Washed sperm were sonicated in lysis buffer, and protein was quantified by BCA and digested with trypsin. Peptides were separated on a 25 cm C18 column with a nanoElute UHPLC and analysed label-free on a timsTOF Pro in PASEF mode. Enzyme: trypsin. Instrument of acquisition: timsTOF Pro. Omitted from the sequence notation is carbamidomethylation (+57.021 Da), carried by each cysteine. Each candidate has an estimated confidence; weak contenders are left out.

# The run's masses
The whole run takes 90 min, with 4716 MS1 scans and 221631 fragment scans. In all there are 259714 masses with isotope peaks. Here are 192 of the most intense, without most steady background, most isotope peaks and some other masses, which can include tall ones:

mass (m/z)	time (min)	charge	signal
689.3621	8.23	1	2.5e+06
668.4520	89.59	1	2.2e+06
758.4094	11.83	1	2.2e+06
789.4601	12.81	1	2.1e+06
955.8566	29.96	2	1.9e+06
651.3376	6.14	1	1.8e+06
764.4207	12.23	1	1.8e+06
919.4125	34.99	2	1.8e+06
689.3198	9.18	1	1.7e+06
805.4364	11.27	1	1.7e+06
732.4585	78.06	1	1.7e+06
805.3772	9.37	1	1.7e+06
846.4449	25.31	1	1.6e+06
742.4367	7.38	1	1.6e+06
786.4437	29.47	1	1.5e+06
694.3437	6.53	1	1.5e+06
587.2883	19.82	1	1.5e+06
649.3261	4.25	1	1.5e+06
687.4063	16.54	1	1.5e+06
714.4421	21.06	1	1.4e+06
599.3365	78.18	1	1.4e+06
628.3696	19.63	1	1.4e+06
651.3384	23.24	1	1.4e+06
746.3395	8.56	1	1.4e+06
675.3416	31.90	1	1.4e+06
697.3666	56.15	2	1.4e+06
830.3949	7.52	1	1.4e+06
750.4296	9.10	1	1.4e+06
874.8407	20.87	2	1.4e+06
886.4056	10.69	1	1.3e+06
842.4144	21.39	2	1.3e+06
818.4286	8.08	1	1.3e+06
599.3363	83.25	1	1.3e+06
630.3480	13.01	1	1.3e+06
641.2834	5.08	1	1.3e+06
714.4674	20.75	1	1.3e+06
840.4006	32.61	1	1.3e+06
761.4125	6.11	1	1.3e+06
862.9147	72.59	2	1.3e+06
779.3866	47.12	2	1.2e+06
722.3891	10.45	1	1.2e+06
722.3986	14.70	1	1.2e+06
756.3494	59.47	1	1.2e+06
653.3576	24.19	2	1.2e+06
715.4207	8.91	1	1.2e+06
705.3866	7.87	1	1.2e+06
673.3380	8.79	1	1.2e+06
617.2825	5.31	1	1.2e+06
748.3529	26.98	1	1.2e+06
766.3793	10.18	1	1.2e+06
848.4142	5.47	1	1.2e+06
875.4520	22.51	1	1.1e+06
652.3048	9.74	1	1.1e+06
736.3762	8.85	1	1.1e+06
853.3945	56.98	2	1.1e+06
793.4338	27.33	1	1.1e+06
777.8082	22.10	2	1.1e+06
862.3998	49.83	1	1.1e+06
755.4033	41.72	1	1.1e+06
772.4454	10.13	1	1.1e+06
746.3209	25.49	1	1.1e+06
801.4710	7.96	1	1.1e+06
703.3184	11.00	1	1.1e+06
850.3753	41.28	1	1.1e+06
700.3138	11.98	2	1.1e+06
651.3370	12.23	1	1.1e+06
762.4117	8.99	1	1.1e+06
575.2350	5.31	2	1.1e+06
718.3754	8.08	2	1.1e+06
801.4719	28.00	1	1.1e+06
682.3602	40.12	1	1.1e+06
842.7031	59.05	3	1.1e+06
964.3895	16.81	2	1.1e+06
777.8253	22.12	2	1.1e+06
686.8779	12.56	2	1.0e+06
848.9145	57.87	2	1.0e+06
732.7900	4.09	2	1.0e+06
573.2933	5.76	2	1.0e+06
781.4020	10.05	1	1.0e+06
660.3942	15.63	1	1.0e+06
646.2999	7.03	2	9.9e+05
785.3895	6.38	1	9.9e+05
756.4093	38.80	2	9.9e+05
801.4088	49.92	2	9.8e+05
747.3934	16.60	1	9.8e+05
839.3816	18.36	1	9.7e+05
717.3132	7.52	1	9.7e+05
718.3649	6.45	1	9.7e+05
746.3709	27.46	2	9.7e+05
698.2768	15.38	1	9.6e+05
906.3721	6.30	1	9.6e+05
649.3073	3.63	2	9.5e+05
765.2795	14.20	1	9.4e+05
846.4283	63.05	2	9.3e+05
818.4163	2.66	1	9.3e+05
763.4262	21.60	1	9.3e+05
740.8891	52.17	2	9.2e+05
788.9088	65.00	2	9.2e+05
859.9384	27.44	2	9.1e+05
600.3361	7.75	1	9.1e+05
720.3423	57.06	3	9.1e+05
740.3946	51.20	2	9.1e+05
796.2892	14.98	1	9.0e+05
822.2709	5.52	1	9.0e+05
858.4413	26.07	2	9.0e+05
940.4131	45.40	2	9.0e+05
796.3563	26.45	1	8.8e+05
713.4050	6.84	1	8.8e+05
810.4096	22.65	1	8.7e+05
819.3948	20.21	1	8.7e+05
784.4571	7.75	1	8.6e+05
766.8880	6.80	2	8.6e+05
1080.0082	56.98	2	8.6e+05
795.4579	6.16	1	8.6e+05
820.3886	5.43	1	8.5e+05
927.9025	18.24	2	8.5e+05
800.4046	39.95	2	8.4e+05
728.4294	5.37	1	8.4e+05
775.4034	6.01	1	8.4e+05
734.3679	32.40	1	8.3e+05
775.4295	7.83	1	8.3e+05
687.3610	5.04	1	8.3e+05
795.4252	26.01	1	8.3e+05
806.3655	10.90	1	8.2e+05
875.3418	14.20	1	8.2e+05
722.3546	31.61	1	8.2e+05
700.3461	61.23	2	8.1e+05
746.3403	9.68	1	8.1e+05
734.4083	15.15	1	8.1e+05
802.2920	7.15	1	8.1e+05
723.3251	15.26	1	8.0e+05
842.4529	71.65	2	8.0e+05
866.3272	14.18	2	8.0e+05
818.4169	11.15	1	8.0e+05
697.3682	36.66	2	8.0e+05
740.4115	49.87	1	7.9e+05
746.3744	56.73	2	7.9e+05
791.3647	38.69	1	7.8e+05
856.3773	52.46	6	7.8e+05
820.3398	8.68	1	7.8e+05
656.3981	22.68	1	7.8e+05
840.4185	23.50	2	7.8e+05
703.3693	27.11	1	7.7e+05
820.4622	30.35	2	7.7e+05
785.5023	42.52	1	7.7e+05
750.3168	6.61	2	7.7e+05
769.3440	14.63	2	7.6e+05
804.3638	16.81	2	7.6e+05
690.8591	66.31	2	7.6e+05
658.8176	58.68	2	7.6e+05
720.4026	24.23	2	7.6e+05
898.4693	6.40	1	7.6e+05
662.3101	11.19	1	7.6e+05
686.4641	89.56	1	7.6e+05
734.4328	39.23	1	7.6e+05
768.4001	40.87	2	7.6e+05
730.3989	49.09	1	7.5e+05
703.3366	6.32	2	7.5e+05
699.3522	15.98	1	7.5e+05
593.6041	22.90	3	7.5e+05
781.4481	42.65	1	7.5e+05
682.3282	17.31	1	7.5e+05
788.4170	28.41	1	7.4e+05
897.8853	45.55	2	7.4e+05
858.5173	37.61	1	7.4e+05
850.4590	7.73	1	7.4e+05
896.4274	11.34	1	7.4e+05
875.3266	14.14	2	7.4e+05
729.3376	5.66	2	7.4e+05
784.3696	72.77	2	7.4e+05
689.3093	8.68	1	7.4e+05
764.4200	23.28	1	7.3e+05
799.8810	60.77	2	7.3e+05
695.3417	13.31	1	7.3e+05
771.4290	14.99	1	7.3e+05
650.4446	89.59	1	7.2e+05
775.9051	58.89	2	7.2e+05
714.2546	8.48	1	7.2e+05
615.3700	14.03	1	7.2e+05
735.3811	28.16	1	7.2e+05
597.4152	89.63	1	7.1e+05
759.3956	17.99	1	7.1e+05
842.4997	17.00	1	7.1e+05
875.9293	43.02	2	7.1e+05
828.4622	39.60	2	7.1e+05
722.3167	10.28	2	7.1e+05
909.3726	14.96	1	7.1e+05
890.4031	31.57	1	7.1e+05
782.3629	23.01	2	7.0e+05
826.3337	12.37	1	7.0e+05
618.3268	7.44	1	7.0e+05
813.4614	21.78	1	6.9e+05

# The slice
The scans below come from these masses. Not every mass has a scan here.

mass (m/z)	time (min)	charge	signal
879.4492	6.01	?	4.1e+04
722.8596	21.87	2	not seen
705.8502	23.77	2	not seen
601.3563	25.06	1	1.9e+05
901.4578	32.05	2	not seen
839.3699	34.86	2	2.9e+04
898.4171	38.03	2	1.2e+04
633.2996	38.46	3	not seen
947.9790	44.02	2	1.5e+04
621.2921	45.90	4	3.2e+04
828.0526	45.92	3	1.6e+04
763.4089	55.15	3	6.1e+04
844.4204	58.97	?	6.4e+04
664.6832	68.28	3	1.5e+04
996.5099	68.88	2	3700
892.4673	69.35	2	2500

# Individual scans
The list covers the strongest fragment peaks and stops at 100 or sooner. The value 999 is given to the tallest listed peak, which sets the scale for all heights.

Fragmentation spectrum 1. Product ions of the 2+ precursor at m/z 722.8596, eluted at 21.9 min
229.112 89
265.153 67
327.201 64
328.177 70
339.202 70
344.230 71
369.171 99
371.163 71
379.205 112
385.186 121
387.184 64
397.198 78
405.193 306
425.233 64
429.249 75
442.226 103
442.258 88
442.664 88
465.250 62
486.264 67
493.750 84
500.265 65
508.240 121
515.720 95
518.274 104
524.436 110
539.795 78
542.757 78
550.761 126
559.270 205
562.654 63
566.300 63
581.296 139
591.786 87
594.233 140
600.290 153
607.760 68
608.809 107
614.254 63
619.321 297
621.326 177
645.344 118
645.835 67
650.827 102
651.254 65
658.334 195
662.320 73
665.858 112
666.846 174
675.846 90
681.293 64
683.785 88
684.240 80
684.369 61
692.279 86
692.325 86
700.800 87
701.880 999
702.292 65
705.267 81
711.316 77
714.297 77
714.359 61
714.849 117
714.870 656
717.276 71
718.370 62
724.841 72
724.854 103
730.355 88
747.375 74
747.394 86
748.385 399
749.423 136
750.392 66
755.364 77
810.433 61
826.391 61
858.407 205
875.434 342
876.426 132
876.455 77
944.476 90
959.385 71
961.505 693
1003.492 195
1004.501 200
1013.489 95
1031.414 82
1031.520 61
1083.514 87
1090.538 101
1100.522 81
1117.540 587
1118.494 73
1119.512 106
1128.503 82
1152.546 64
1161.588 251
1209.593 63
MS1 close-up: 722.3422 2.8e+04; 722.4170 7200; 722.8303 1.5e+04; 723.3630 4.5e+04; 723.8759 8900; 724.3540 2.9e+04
Best match: DLVNQQQTLEEK
Assignment confidence: 99%
Alternatives: nothing close
Fragment annotation:
- 229.11: b2
- 327.20: internal LVN
- 371.16: internal NQQ
- 387.18: y3-H2O
- 405.19: y3
- 442.23: b4
- 500.27: y4-H2O
- 518.27: y4
- 550.76: y9-NH3^2+
- 559.27: y9^2+
- 600.29: y10-NH3^2+
- 608.81: y10^2+
- 619.32: y5
- 730.36: y6-NH3
- 747.38: y6
- 826.39: b7
- 858.41: y7-NH3
- 875.43: y7
- 1003.49: y8
- 1004.50: y8 isotope
- 1117.54: y9
- 1152.55: b10-NH3

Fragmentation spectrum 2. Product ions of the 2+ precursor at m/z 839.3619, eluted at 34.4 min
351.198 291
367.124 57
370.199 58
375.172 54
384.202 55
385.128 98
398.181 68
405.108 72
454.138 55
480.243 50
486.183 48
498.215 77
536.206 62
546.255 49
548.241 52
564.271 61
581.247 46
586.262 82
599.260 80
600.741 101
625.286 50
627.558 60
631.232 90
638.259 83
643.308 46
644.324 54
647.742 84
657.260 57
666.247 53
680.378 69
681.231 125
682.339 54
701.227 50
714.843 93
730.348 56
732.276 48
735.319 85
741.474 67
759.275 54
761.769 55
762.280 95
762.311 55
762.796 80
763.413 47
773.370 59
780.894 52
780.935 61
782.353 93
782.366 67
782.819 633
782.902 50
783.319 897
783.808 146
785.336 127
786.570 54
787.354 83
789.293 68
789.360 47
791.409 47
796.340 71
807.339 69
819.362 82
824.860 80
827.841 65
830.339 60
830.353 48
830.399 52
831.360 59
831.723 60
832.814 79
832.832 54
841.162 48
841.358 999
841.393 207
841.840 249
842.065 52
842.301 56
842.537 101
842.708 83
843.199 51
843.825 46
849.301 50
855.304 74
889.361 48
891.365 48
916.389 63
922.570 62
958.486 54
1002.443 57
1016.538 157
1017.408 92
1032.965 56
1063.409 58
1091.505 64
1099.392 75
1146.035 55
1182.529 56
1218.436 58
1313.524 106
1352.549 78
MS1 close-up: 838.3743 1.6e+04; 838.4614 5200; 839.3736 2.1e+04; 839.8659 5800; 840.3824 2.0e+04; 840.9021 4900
Best match: LPN(+0.98)GDTYEGSYEFGK
Assignment confidence: 95%
Alternatives: nothing close
Fragment annotation:
- 351.20: y3
- 480.24: y4
- 498.22: b5
- 581.25: b6-H2O
- 599.26: b6
- 625.29: y5-H2O
- 643.31: y5
- 762.31: b7
- 782.82: y14^2+
- 783.32: y14^2+ isotope
- 787.35: y7
- 830.35: prec-H2O^2+
- 891.37: b8
- 916.39: y8
- 1017.41: b10-H2O
- 1352.55: y12

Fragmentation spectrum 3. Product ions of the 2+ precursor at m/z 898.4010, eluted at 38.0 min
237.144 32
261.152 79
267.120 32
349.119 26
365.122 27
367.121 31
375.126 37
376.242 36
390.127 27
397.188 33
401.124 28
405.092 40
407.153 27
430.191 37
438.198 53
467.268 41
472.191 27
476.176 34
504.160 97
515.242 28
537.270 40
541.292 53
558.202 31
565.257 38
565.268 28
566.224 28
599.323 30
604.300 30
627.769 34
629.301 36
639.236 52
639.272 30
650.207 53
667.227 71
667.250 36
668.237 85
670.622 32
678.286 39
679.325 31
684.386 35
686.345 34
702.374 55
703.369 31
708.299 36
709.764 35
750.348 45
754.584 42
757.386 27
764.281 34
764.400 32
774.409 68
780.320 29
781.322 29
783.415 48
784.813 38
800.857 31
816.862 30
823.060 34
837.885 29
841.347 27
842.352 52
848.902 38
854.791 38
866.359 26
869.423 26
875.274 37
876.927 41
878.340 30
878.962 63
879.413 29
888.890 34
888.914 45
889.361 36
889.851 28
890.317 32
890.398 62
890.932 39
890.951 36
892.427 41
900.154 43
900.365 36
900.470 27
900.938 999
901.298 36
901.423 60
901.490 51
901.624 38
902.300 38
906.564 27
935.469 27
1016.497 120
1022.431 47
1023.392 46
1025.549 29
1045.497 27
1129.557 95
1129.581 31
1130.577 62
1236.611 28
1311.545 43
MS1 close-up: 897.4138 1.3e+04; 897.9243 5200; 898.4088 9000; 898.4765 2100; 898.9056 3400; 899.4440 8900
Best match: MENEYLDQANDVINK
Assignment confidence: 90%
Alternatives: nothing close
Fragment annotation:
- 261.15: y2
- 375.13: b3
- 650.21: b5-NH3
- 667.25: b5
- 702.37: y6
- 780.32: b6
- 781.32: b6 isotope
- 878.34: b7-NH3
- 901.49: y8
- 1016.50: y9
- 1023.39: b8
- 1129.58: y10

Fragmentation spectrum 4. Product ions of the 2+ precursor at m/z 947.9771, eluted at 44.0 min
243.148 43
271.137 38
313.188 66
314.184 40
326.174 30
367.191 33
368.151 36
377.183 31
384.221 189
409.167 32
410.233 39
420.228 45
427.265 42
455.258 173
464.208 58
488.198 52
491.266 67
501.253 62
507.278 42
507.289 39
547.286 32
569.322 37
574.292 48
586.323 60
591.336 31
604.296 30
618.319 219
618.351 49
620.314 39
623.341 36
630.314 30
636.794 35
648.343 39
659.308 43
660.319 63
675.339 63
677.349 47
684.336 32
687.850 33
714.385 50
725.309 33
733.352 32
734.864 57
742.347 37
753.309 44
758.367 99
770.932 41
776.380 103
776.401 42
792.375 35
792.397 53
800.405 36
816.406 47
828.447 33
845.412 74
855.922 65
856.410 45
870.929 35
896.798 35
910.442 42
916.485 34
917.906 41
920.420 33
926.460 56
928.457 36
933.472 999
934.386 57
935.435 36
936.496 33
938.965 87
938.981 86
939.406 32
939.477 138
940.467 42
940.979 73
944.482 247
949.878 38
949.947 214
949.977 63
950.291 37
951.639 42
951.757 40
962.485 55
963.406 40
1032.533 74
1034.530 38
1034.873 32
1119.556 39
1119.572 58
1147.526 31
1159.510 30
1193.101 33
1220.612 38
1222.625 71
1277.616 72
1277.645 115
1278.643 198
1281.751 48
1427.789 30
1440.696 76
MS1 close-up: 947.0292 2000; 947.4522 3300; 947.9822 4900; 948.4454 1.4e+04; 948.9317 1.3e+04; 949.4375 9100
Best match: ALQAAYGTSVPSMTSAALR
Assignment confidence: 99%
Alternatives: nothing close
Fragment annotation:
- 271.14: internal QAA
- 313.19: b3
- 367.19: b4-NH3
- 384.22: b4
- 409.17: internal YGTS
- 427.27: a5
- 455.26: b5
- 618.32: b6
- 618.35: y6
- 630.31: y13-H2O^2+
- 675.34: b7
- 758.37: b8-H2O
- 776.38: b8
- 845.41: b9-H2O
- 855.92: y17^2+
- 933.47: y9
- 938.98: prec-H2O^2+
- 939.48: prec-NH3^2+
- 944.48: b10-H2O
- 962.49: b10
- 1032.53: y10
- 1119.57: y11
- 1220.61: y12
- 1277.62: b13
- 1277.65: y13
- 1440.70: y14

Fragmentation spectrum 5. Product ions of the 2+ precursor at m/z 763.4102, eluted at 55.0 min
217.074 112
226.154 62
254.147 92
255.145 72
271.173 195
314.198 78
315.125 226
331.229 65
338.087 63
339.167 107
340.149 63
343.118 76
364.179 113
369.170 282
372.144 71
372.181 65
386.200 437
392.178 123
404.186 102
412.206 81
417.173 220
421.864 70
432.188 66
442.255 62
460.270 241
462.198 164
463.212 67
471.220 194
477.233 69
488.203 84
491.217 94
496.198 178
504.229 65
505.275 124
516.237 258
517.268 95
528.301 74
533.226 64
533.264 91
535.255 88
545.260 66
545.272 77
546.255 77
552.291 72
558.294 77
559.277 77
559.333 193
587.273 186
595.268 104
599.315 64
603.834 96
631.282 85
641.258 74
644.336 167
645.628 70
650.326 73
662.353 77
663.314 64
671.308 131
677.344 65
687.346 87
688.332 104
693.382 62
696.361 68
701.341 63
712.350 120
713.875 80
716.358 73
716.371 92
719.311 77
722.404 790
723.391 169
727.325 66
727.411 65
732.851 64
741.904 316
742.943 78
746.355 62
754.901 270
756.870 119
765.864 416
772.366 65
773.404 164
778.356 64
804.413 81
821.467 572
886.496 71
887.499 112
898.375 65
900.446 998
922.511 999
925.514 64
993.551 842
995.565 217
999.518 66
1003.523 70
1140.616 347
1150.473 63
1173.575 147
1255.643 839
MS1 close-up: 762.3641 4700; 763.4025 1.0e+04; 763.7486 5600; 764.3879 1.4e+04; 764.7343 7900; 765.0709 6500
Best match: VK(+43.01)DFATVYVEAIK
Assignment confidence: 90%
Alternatives: nothing close
Fragment annotation:
- 254.15: b2-NH3
- 271.17: b2
- 331.23: y3
- 369.17: b3-NH3
- 386.20: b3
- 392.18: internal YVE
- 442.26: y4-H2O
- 460.27: y4
- 463.21: internal YVEA
- 516.24: b4-NH3
- 533.26: b4
- 559.33: y5
- 587.27: b5-NH3
- 687.35: b6-H2O
- 713.88: y12^2+
- 722.40: y6
- 754.90: prec-NH3^2+
- 804.41: b7
- 821.47: y7
- 922.51: y8
- 993.55: y9
- 1140.62: y10
- 1255.64: y11

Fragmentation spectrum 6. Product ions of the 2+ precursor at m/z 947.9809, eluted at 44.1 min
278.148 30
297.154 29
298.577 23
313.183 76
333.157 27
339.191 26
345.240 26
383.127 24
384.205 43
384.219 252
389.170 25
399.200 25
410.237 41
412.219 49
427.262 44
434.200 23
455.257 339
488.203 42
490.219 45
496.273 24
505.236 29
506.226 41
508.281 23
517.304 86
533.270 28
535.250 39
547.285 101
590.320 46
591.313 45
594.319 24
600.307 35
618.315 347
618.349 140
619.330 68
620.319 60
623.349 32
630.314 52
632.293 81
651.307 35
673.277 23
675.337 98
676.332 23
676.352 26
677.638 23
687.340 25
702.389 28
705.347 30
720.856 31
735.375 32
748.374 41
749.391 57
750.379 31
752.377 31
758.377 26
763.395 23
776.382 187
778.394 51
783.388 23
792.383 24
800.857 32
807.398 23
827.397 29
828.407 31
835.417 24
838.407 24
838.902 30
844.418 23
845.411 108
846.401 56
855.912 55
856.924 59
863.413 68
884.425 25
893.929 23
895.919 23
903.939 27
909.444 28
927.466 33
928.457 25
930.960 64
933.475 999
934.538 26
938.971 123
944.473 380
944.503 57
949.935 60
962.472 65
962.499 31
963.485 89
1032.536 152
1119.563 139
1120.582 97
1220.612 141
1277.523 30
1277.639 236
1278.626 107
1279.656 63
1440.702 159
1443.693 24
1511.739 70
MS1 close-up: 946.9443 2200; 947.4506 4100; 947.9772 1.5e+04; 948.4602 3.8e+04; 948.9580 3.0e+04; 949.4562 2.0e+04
Same precursor as scan 4 and at about the same time. The peaks in common include that scan's y6, y9, y10, y11, y12, y13, y14 and y17^2+.
Best match: ALQAAYGTSVPSMTSAALR
Assignment confidence: 99%
Alternatives: nothing close
Fragment annotation:
- 313.18: b3
- 384.22: b4
- 427.26: a5
- 434.20: internal QAAY
- 455.26: b5
- 517.30: y5
- 590.32: a6
- 600.31: b6-H2O
- 618.32: b6
- 618.35: y6
- 630.31: y13-H2O^2+
- 675.34: b7
- 720.86: y14^2+
- 749.39: y7
- 758.38: b8-H2O
- 776.38: b8
- 783.39: y16-NH3^2+
- 835.42: a9
- 845.41: b9-H2O
- 846.40: b9-NH3
- 855.91: y17^2+
- 863.41: b9
- 903.94: y18-NH3^2+
- 933.48: y9
- 938.97: prec-H2O^2+
- 944.47: b10-H2O
- 962.50: b10
- 1032.54: y10
- 1119.56: y11
- 1220.61: y12
- 1277.64: y13
- 1440.70: y14
- 1511.74: y15

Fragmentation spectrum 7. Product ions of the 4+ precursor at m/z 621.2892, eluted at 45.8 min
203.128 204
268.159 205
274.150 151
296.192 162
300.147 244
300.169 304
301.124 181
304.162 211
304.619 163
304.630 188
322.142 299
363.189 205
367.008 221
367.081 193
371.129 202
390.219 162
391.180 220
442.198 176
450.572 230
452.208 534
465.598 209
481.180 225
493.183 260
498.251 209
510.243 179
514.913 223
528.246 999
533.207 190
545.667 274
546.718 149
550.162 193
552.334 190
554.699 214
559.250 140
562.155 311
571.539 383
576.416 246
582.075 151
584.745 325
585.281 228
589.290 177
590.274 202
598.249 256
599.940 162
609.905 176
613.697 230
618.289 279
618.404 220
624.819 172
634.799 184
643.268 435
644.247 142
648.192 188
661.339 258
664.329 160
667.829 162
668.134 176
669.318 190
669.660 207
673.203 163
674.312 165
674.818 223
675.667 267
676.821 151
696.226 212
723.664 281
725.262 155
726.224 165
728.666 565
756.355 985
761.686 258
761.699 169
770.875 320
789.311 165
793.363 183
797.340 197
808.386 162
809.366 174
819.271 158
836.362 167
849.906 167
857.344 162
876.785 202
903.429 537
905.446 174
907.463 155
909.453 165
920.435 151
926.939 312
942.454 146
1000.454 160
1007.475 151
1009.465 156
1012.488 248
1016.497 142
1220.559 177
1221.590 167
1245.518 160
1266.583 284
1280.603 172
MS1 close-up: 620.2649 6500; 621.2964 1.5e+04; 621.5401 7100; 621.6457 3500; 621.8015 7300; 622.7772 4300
Best match: AEVCGIHTGPLEDSLFLDHSER
Assignment confidence: 90%
Alternatives: nothing close
Fragment annotation:
- 300.15: b3
- 304.16: y2
- 322.14: y5^2+
- 452.21: y7^2+
- 510.24: y4-H2O
- 528.25: y4
- 618.29: y16^3+
- 643.27: y5
- 674.31: y11^2+
- 674.82: y11^2+ isotope
- 756.36: y6
- 770.88: y13-NH3^2+
- 849.91: y15-NH3^2+
- 903.43: y7
- 920.44: b17^2+
- 926.94: y16^2+
- 1016.50: y8

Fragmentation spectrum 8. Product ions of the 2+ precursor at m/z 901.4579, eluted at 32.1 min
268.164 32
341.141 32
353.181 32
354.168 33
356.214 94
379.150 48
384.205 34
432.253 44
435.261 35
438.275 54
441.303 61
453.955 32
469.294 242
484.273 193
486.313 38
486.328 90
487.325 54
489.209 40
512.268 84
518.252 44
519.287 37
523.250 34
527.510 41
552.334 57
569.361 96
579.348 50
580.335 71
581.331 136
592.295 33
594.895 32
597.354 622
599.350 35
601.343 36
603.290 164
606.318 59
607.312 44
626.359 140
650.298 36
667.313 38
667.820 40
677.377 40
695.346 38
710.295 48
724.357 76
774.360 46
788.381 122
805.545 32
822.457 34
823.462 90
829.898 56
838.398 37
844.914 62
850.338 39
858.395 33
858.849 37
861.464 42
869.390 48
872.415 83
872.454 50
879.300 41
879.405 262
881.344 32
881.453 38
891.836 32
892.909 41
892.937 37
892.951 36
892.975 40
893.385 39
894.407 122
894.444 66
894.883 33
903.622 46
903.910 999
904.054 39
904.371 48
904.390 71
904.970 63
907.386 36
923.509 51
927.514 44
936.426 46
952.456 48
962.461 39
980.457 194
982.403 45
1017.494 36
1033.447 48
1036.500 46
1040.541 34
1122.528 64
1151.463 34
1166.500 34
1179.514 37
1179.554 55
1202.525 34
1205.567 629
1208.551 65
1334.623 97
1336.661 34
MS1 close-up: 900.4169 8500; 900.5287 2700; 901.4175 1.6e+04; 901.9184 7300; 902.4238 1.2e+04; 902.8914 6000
Best match: LLELQPQTGESSSGISR
Assignment confidence: 99%
Alternatives: nothing close
Fragment annotation:
- 356.21: b3
- 432.25: y4
- 441.30: a4
- 469.29: b4
- 484.27: internal LELQ
- 519.29: y5
- 569.36: a5
- 579.35: b5-H2O
- 580.34: b5-NH3
- 597.35: b5
- 603.29: y12^2+
- 606.32: y6
- 667.31: y13^2+
- 667.82: y13^2+ isotope
- 677.38: b6-NH3
- 788.38: y15^2+
- 822.46: b7
- 844.91: y16^2+
- 879.41: y9
- 892.95: prec-NH3^2+
- 923.51: b8
- 962.46: y10-H2O
- 980.46: y10
- 1179.55: b11-NH3
- 1205.57: y12

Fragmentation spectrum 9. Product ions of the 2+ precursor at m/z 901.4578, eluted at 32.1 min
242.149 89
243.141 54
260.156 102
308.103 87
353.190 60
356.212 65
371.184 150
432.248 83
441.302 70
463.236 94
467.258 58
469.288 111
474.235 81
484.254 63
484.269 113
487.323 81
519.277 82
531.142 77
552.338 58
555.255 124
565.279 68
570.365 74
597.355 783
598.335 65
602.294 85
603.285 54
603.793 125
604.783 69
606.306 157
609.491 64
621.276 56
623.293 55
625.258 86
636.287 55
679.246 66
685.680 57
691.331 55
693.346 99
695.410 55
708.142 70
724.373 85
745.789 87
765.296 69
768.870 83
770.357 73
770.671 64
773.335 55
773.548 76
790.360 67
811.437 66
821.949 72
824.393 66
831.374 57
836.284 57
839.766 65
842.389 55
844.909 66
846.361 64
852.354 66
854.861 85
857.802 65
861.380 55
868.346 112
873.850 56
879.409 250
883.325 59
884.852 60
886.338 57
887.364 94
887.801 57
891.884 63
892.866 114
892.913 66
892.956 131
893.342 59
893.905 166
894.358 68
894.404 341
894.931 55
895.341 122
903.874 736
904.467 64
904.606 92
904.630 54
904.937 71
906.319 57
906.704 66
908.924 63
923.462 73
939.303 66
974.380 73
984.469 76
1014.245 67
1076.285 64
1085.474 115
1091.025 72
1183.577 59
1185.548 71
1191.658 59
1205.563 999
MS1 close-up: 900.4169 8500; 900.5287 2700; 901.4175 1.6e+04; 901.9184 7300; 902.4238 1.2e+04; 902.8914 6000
Same precursor as scan 8 and at about the same time. Recurring here: that scan's b3, b5, y4, y5, y9, y12, y12^2+ and y16^2+.
Best match: LLELQPQTGESSSGISR
Assignment confidence: 70%
Alternatives: none of these (30%)
Fragment annotation:
- 356.21: b3
- 432.25: y4
- 467.26: internal LQPQ
- 484.27: internal LELQ
- 519.28: y5
- 597.36: b5
- 603.29: y12^2+
- 693.35: y7
- 844.91: y16^2+
- 879.41: y9
- 1205.56: y12

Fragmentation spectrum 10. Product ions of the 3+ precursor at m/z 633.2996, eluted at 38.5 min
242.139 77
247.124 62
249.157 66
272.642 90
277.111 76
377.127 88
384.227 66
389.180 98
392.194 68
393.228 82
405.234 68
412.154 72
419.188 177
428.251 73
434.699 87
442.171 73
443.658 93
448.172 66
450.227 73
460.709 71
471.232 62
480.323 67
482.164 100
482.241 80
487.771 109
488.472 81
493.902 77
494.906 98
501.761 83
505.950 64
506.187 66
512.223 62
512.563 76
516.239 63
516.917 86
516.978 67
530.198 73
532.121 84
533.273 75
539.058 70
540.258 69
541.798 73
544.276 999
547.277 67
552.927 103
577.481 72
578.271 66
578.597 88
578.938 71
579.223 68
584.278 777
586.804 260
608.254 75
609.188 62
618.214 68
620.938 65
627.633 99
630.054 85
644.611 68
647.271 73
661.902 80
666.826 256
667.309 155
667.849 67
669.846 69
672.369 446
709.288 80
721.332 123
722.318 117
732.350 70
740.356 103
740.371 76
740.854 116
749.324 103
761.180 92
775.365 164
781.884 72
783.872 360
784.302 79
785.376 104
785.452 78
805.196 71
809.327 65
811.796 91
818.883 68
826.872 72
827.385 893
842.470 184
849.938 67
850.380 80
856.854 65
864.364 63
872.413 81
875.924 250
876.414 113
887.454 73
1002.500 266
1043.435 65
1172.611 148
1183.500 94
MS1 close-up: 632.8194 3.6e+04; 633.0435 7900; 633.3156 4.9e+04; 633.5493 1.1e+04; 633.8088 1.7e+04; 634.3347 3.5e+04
Best match: FPSSFCGICGLKPTGNR
Assignment confidence: 99%
Alternatives: nothing close
Fragment annotation:
- 272.64: y5^2+
- 384.23: y7-H2O^2+
- 393.23: y7^2+
- 419.19: b4
- 482.16: internal SSFC
- 501.76: y9^2+
- 544.28: y5
- 584.28: y16^3+
- 586.80: y11^2+
- 627.63: prec-NH3^3+
- 666.83: y12^2+
- 672.37: y6
- 740.36: y13^2+
- 740.85: y13^2+ isotope
- 775.37: y14-NH3^2+
- 783.87: y14^2+
- 785.45: y7
- 818.88: y15-NH3^2+
- 827.39: y15^2+
- 842.47: y8
- 875.92: y16^2+
- 1002.50: y9
- 1172.61: y11

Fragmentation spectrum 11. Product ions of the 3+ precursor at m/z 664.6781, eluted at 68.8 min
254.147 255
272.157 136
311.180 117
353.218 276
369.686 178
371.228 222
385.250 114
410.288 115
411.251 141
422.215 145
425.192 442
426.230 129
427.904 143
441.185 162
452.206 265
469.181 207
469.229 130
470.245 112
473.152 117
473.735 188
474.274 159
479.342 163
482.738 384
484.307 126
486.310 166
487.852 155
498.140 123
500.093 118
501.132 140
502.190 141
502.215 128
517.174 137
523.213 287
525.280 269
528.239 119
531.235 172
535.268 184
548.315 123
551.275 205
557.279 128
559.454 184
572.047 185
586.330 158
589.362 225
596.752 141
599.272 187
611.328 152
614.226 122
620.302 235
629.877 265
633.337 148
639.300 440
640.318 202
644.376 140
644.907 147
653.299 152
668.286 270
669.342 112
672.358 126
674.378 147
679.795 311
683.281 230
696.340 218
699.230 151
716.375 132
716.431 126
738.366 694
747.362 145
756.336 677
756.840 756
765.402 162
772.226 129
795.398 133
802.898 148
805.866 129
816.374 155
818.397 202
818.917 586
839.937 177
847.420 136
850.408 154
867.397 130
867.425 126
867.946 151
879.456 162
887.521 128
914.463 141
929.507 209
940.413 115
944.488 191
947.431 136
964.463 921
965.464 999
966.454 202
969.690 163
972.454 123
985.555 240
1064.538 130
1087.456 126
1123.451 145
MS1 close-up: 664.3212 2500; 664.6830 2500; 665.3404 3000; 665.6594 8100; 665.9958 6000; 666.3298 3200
Best match: LTVPAEK(+43.01)FVPEVDTFTR
Assignment confidence: 35%
Alternatives: none of these (65%)
Fragment annotation:
- 369.69: y6^2+
- 411.25: b4
- 473.74: y8-H2O^2+
- 482.74: y8^2+
- 611.33: b6
- 639.30: y5
- 738.37: y6
- 747.36: y12-NH3^2+
- 765.40: b7-NH3
- 839.94: y14^2+
- 850.41: y7-NH3
- 867.43: y7
- 929.51: b8
- 947.43: y8-NH3
- 964.46: y8
- 965.46: y8 isotope

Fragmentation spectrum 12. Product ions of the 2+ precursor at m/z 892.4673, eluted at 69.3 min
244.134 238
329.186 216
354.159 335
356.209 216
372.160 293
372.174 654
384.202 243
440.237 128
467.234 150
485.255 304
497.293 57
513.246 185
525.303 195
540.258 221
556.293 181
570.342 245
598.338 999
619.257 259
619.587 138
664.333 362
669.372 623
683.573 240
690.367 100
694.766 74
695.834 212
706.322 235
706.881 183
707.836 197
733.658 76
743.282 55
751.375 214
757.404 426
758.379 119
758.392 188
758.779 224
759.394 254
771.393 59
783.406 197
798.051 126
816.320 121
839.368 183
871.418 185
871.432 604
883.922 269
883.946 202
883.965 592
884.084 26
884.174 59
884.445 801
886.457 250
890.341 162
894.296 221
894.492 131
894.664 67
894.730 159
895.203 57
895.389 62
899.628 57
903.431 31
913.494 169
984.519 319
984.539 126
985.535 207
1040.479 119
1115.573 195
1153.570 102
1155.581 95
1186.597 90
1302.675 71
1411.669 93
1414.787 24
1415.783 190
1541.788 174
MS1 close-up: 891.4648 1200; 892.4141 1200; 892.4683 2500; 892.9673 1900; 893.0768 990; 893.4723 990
Best match: EIEILAMLNHCSIIK
Assignment confidence: 98%
Alternatives: nothing close
Fragment annotation:
- 354.16: b3-H2O
- 372.17: b3
- 485.26: b4
- 570.34: a5
- 598.34: b5
- 669.37: b6
- 706.32: b12^2+
- 706.88: y12^2+
- 757.40: y6
- 771.39: y13^2+
- 871.43: y7
- 883.97: prec-NH3^2+
- 913.49: b8
- 984.54: y8
- 1115.57: y9
- 1186.60: y10
- 1411.67: b12
- 1541.79: y13

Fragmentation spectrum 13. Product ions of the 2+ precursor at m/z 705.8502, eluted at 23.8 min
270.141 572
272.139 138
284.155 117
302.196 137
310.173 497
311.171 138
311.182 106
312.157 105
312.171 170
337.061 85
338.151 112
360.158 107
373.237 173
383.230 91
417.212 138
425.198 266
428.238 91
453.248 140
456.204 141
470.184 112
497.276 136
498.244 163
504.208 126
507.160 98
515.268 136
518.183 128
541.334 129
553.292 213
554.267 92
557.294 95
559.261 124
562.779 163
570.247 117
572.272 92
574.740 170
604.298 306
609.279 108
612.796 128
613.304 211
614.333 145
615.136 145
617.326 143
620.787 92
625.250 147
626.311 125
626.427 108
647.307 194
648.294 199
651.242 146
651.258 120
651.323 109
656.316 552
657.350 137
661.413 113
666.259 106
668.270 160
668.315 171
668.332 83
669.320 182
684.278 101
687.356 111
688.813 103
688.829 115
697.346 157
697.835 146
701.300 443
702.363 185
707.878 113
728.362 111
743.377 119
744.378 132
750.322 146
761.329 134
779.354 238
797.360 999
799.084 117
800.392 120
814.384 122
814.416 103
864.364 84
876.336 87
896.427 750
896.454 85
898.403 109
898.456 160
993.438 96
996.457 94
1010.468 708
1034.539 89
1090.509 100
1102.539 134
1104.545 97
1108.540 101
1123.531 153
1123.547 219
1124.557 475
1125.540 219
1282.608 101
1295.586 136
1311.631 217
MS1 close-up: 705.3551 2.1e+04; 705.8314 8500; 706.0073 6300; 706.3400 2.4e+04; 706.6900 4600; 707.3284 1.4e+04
Best match: VSTLNVEDKDYK
Assignment confidence: 99%
Alternatives: nothing close
Fragment annotation:
- 270.14: b3-H2O
- 310.17: y2
- 383.23: b4-H2O
- 425.20: y3
- 553.29: y4
- 612.80: y10^2+
- 647.31: y11-H2O^2+
- 656.32: y11^2+
- 668.32: y5
- 697.35: prec-NH3^2+
- 779.35: y6-H2O
- 797.36: y6
- 896.43: y7
- 993.44: y8-NH3
- 1010.47: y8
- 1123.55: y9
- 1311.63: y11

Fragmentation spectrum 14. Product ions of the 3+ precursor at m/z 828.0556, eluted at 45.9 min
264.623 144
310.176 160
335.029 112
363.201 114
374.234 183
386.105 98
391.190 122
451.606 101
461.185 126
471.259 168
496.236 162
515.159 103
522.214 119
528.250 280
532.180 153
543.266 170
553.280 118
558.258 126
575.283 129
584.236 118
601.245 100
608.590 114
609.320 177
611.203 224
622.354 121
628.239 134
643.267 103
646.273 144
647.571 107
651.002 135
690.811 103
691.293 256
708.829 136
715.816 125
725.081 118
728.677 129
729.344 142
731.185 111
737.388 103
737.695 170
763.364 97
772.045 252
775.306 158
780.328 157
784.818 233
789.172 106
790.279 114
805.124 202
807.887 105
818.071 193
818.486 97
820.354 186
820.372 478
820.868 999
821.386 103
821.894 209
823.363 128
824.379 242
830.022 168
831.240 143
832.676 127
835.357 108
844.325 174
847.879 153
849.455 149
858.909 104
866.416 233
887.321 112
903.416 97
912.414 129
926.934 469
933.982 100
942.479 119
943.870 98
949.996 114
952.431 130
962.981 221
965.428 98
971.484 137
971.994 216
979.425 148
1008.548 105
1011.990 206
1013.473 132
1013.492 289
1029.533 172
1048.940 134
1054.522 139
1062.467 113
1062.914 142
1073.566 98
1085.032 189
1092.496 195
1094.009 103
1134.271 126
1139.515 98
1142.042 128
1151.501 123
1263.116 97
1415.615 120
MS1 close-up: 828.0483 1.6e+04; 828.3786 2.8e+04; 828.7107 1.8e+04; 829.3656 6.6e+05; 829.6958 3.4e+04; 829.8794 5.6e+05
Same neutral mass as scan 7, at another charge and at about the same time. Shared peaks include that scan's y4, y5, y7 and y16^2+.
Best match: AEVCGIHTGPLEDSLFLDHSER
Assignment confidence: 90%
Alternatives: nothing close
Fragment annotation:
- 264.62: y4^2+
- 391.19: y3
- 528.25: y4
- 543.27: y9-H2O^2+
- 643.27: y5
- 807.89: y14^2+
- 903.42: y7
- 926.93: y16^2+
- 1011.99: y18^2+

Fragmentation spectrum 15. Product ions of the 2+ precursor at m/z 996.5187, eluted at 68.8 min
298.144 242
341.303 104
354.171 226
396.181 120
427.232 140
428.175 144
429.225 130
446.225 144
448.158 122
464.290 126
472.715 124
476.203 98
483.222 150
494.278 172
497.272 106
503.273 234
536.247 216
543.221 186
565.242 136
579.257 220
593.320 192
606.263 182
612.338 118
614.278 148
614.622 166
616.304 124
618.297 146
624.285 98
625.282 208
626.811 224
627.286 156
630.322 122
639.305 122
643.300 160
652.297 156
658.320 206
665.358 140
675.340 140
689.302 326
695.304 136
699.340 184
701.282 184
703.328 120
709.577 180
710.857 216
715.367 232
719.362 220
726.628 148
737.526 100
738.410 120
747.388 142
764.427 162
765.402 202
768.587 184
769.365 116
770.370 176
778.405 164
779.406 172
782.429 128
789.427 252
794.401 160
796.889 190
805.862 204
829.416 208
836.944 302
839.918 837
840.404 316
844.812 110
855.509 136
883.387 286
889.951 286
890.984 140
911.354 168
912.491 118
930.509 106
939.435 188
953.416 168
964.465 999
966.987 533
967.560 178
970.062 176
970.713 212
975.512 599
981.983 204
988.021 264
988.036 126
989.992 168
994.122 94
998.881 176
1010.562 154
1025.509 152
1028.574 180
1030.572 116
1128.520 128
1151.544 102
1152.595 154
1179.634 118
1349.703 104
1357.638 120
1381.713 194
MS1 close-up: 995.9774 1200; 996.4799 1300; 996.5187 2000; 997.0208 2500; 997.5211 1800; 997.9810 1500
Best match: LTVPAEK(+43.01)FVPEVDTFTR
Assignment confidence: 40%
Alternatives: none of these (60%)
Fragment annotation:
- 464.29: b5-H2O
- 593.32: b6-H2O
- 639.31: y5
- 764.43: b7-H2O
- 765.40: b7-NH3
- 782.43: b7
- 839.92: y14^2+
- 912.49: b8-NH3
- 964.47: y8
- 988.02: prec-NH3^2+
- 1010.56: b9-H2O
- 1028.57: b9
- 1381.71: y11

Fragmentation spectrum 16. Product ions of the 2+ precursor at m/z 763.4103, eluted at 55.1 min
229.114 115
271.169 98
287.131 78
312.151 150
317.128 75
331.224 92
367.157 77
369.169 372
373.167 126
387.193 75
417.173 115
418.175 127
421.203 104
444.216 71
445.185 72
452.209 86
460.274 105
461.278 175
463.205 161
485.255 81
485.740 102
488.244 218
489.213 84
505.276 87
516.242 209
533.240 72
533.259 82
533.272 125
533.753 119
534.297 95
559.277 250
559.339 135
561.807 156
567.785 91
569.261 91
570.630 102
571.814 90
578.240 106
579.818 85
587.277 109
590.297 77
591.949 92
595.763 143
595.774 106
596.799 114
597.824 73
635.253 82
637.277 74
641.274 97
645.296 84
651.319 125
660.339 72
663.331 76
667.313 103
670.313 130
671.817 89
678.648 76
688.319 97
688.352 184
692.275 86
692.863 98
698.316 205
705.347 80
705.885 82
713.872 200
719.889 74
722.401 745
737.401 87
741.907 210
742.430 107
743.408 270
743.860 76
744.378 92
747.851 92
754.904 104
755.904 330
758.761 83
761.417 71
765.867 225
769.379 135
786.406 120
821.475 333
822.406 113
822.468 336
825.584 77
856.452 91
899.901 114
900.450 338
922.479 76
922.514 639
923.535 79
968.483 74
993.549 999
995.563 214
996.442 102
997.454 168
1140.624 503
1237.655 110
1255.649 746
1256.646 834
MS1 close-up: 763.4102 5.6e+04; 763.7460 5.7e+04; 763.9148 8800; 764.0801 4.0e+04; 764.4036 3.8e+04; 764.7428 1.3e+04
The same precursor as scan 5 and at about the same time. Shared peaks include that scan's y5, y6, y7, y8, y9, y10, y11 and y12^2+.
Best match: VK(+43.01)DFATVYVEAIK
Assignment confidence: 90%
Alternatives: nothing close
Fragment annotation:
- 271.17: b2
- 369.17: b3-NH3
- 460.27: y4
- 505.28: a4
- 516.24: b4-NH3
- 533.27: b4
- 559.34: y5
- 561.81: y10-H2O^2+
- 587.28: b5-NH3
- 688.32: b6-NH3
- 705.35: b6
- 713.87: y12^2+
- 722.40: y6
- 754.90: prec-NH3^2+
- 786.41: b7-H2O
- 821.48: y7
- 922.51: y8
- 993.55: y9
- 1140.62: y10
- 1237.66: y11-H2O
- 1255.65: y11
- 1256.65: y11 isotope

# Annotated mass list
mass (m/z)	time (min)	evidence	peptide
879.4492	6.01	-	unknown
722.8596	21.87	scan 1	DLVNQQQTLEEK
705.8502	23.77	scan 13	VSTLNVEDKDYK
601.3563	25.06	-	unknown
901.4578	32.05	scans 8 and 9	LLELQPQTGESSSGISR
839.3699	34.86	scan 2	LPN(+0.98)GDTYEGSYEFGK
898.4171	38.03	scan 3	MENEYLDQANDVINK
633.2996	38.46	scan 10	FPSSFCGICGLKPTGNR
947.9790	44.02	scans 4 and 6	ALQAAYGTSVPSMTSAALR
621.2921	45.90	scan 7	AEVCGIHTGPLEDSLFLDHSER
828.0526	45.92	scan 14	AEVCGIHTGPLEDSLFLDHSER
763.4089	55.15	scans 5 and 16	VK(+43.01)DFATVYVEAIK
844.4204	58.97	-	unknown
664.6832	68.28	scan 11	LTVPAEK(+43.01)FVPEVDTFTR (only a guess)
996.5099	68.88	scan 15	LTVPAEK(+43.01)FVPEVDTFTR (only a guess)
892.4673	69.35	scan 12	EIEILAMLNHCSIIK